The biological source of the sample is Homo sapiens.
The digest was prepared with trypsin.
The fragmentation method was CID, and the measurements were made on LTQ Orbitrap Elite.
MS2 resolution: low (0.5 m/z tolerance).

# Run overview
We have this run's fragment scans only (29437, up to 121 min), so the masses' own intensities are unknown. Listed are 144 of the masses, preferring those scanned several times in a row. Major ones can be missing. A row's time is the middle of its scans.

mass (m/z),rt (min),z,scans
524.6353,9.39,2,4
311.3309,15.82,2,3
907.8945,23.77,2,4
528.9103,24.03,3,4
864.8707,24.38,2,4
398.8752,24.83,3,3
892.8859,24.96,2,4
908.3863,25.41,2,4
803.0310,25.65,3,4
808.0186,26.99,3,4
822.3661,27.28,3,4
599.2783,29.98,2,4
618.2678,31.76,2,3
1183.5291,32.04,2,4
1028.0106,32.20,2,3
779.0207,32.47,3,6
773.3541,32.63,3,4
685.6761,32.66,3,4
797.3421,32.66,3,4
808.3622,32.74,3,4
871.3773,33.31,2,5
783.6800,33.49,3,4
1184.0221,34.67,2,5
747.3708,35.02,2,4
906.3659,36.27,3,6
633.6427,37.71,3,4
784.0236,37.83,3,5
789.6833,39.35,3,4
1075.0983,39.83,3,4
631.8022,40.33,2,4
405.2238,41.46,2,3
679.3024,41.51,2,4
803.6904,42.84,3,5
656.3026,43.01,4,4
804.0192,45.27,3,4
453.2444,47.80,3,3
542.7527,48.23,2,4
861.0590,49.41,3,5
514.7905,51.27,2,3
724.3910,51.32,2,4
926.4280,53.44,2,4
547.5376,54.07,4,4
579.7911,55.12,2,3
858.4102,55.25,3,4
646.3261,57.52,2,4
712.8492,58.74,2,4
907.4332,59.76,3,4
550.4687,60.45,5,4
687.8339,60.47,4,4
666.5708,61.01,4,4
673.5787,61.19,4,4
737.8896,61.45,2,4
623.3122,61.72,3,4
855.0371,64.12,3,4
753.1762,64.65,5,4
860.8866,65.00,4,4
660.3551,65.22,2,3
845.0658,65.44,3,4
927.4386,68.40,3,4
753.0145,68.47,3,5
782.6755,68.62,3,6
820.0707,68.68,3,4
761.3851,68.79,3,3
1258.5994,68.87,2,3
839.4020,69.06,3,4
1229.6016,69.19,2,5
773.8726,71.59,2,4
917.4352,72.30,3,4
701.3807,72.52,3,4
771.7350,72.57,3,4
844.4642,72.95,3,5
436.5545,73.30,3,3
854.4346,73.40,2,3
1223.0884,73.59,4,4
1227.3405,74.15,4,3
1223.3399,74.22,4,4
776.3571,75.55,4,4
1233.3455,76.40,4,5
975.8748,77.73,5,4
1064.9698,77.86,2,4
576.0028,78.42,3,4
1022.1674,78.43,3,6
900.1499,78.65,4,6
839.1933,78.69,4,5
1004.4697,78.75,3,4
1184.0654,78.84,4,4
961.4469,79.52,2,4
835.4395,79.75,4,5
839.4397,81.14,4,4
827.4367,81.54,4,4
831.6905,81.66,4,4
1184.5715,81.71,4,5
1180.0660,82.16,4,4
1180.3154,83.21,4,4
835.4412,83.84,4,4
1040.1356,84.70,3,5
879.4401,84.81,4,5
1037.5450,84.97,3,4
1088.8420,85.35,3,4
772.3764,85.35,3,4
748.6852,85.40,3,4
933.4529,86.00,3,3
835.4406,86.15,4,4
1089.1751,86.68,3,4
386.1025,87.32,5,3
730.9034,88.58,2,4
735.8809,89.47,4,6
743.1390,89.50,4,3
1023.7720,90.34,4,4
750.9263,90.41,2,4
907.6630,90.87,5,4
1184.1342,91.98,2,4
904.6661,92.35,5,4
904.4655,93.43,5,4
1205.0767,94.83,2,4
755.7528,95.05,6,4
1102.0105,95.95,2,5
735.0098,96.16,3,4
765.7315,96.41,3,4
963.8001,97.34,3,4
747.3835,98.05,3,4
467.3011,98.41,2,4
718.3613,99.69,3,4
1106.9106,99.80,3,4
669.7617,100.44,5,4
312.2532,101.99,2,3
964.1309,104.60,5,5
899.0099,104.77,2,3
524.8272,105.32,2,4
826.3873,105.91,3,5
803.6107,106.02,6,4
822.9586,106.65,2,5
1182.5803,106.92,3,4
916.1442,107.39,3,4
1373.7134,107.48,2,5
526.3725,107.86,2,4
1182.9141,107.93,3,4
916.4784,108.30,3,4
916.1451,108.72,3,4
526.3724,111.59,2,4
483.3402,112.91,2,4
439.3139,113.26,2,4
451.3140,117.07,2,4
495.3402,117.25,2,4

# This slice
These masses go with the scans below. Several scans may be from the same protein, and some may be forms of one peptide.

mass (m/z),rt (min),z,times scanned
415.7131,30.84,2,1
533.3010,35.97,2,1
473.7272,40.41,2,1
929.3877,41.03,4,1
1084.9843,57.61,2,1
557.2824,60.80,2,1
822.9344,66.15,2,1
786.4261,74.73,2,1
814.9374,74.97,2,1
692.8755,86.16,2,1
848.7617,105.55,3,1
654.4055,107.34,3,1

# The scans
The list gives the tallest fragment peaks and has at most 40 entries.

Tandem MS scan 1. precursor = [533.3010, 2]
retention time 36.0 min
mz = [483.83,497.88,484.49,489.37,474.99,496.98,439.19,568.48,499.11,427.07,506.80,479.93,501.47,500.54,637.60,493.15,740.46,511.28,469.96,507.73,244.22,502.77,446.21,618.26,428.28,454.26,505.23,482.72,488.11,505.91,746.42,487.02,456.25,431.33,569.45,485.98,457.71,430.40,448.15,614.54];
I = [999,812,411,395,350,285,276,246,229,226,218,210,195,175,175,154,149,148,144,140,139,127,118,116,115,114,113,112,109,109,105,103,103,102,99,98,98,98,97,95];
Best match: VPETAPVQPK (98%)
Peak identities:
y2 244.22
b4 427.07
y4-NH3 454.26
y9-H2O++ 474.99
y9++ 483.83
y5 568.48
y5 iso1 569.45
y7 740.46

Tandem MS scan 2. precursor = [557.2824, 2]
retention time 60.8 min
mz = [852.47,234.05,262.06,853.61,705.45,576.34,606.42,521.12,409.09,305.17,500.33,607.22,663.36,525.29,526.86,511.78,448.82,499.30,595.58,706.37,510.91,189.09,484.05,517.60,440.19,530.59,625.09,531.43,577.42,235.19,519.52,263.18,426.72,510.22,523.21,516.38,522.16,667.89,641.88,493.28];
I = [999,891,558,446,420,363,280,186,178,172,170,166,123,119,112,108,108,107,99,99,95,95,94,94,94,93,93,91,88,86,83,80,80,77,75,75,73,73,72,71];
Best match: (+57.02)-GFFEGTIASK (60%)
Peak identities:
y2 or a2 234.05
b2 262.06
y3 305.17
b3 409.09
y8++ 426.72
y9++ 500.33
a4 510.22
y5 519.52
y6 576.34
y6 iso1 577.42
y7 705.45
y7 iso1 706.37
y8 852.47
y8 iso1 853.61

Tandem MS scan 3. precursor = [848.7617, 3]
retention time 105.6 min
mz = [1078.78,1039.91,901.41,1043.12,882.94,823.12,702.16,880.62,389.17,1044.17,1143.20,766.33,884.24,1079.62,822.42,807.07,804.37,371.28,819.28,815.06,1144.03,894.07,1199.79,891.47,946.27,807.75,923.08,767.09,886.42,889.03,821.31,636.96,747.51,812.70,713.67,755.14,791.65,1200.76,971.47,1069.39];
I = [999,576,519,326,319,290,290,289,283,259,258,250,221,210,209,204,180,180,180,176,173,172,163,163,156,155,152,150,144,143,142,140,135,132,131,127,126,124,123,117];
Best match: (+57.02)-LEGDSTDLSDQIAELQAQIAELK (15%) / LEGDSTDLSDQIAE(+57.02)LQAQIAELK (10%)
Peak identities (best match):
y3-H2O 371.28
y3 389.17
b13++ 702.16
b14++ 766.33
b15++ 823.12
b19++ 1043.12
b20++ 1078.78
b21++ 1143.20
b22++ 1199.79

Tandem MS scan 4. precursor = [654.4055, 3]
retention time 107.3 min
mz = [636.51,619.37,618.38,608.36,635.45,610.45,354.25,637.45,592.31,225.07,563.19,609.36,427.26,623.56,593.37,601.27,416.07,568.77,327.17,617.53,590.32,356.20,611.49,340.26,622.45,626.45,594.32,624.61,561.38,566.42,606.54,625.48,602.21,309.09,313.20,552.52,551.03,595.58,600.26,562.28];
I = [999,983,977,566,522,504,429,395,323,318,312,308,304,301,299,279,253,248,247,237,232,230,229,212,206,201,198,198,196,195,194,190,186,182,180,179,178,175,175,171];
Best match: RPLIKAPSQLPLSGSRLK (90%)
Peak identities:
b6++ 340.26
b5-H2O 590.32
b5 608.36

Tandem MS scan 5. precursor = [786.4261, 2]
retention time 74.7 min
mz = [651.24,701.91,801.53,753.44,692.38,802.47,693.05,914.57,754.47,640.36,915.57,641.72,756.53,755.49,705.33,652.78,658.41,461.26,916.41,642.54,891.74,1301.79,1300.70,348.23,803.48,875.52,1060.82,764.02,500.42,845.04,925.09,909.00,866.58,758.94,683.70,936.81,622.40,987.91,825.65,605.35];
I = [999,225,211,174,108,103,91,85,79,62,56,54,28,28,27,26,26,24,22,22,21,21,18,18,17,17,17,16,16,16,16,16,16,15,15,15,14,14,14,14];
Best match: GLTPTGMLPSGVLSGGK (90%)
Peak identities:
y4 348.23
y5 461.26
b7-H2O 640.36
y14++ 651.24
b7 658.41
y15-H2O++ 692.38
b8-H2O 753.44
b8-H2O iso1 754.47
y9 801.53
y9 iso1 802.47
y10 914.57
y10 iso1 915.57

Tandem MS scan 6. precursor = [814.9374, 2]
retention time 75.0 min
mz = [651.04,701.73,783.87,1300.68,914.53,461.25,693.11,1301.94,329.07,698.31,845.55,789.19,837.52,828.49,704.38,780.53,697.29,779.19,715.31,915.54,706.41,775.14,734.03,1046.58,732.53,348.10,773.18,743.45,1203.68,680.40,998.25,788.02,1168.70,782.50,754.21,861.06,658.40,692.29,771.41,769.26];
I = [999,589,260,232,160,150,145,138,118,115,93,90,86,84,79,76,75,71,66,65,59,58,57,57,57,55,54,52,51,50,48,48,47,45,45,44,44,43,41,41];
Relative to scan 5, the neutral mass is about 57.02 Da heavier. Shared peaks include scan 5's y4, y5, y10 and y14++. Shifted by that mass: that scan's b7 to 715.31.
Best match: (+57.02)-GLTPTGMLPSGVLSGGK (70%)
Peak identities:
b3 329.07
y4 348.10
y5 461.25
y14++ 651.04
b7-H2O 697.29
b7-NH3 698.31
y15++ 701.73
y8 704.38
b7 715.31
b8 828.49
y10 914.53
y10 iso1 915.54
b12 1168.70
y13 1203.68
y14 1300.68

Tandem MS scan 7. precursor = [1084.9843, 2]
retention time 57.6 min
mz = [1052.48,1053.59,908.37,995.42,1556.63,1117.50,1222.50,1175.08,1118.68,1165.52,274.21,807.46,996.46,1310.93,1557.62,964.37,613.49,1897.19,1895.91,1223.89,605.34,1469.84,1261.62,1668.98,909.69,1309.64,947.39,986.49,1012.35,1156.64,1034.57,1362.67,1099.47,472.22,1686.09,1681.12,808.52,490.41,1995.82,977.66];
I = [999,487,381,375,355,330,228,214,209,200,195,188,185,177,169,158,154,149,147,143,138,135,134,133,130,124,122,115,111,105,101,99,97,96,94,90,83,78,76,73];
Best match: LQELESC(+57.02)SGLGSTSDDTDVR (99%)
Peak identities:
y2 274.21
y4-H2O 472.22
y4 490.41
y5 605.34
b5 613.49
y7 807.46
y7 iso1 808.52
y8 908.37
b8 947.39
y18++ 964.37
y9-H2O 977.66
b9-H2O 986.49
y9 995.42
y9 iso1 996.46
y10 1052.48
y10 iso1 1053.59
b10-H2O 1099.47
b10 1117.50
b10 iso1 1118.68
b11-H2O 1156.64
y11 1165.52
y12 1222.50
b12 1261.62
y13 1309.64
b13 1362.67
y14 1469.84
y15 1556.63
y15 iso1 1557.62
b18 1895.91

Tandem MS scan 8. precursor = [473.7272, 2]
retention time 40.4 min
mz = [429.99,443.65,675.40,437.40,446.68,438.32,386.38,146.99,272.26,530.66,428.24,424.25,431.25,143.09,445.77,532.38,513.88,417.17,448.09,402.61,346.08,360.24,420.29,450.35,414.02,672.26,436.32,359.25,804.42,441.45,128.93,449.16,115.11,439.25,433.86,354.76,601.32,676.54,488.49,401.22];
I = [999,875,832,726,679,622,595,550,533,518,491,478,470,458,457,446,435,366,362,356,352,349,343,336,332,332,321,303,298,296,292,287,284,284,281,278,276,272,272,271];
Best match: (+43.01)-VEEEAAQK (90%)
Peak identities:
a1 115.11
b1 143.09
y1 146.99
b2 272.26
y3 346.08
b3 401.22
y7++ 402.61
y4 417.17
b5 601.32
b6 672.26
y6 675.40
y6 iso1 676.54
y7 804.42

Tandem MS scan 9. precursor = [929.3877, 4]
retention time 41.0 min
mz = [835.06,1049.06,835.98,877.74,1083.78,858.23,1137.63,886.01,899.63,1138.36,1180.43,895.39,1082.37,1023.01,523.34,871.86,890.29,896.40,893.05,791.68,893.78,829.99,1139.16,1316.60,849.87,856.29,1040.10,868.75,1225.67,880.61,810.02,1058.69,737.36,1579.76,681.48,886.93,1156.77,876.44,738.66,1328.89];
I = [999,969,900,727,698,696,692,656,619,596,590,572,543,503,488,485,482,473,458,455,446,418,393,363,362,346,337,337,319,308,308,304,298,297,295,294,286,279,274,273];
Best match: unidentified

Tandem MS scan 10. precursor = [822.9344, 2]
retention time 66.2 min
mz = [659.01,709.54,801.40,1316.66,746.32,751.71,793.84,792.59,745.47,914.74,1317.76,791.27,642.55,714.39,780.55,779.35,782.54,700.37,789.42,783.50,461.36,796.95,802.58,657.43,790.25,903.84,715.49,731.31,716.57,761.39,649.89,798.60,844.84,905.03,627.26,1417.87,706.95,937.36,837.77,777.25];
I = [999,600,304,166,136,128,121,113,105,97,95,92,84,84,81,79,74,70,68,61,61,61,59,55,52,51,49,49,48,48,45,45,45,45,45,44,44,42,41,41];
Best match: (+57.02)-GLTPTGM(+15.99)LPSGVLSGGK (35%)
Peak identities:
y5 461.36
y14++ 659.01
y15++ 709.54
b7-NH3 714.39
b7-NH3 iso1 715.49
b7 731.31
y9 801.40
y9 iso1 802.58
y10 914.74
y14 1316.66
y14 iso1 1317.76
y15 1417.87

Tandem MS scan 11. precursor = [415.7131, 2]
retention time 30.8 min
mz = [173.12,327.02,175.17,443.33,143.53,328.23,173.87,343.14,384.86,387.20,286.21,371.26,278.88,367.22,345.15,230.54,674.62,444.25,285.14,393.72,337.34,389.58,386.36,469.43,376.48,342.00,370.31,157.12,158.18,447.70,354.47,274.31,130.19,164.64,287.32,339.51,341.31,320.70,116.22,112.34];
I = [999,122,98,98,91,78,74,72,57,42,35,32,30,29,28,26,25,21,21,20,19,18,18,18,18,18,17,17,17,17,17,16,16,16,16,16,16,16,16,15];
Best match: unidentified

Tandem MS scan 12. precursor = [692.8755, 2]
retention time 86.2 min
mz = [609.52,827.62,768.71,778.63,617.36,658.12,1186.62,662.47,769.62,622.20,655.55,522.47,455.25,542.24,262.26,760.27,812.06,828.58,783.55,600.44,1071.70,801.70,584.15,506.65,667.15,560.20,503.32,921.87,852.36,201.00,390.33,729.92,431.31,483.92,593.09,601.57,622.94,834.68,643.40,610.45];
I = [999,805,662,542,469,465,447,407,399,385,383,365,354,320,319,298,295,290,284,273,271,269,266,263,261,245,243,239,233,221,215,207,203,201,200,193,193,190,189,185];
Best match: (+43.01)-VQIAEAINLQDK (90%)
Peak identities:
y2 262.26
y3 390.33
b4 455.25
y4 503.32
y5-NH3 600.44
y5 617.36
y11++ 622.20
b6 655.55
b7 768.71
b7 iso1 769.62
y7-H2O 783.55
y7 801.70

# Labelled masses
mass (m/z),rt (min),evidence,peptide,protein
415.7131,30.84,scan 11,no label,-
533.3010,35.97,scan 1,VPETAPVQPK,FHOD3
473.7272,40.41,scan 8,(+43.01)-VEEEAAQK,MYH9
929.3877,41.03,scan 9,no label,-
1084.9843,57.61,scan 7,LQELESC(+57.02)SGLGSTSDDTDVR,GAPVD1
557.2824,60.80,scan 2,(+57.02)-GFFEGTIASK (uncertain),"COPA, if the peptide is right"
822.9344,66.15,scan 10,(+57.02)-GLTPTGM(+15.99)LPSGVLSGGK (only a guess),"PPP3CA, if the peptide is right"
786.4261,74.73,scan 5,GLTPTGMLPSGVLSGGK,PPP3CA
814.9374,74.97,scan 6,(+57.02)-GLTPTGMLPSGVLSGGK (uncertain),"PPP3CA, if the peptide is right"
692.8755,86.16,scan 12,(+43.01)-VQIAEAINLQDK,GAPVD1
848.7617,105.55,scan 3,(+57.02)-LEGDSTDLSDQIAELQAQIAELK (only a guess),"MYH9, if the peptide is right"
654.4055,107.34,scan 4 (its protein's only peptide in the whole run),RPLIKAPSQLPLSGSRLK,KIFC1 (rests on one peptide)

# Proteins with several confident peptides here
- Scans 7 and 12: 2 peptides of GTPase-activating protein and VPS9 domain-containing protein 1 (GAPVD1, Q14C86). These scans cover residues 735-754 and 1164-1175 of its 1478 residues.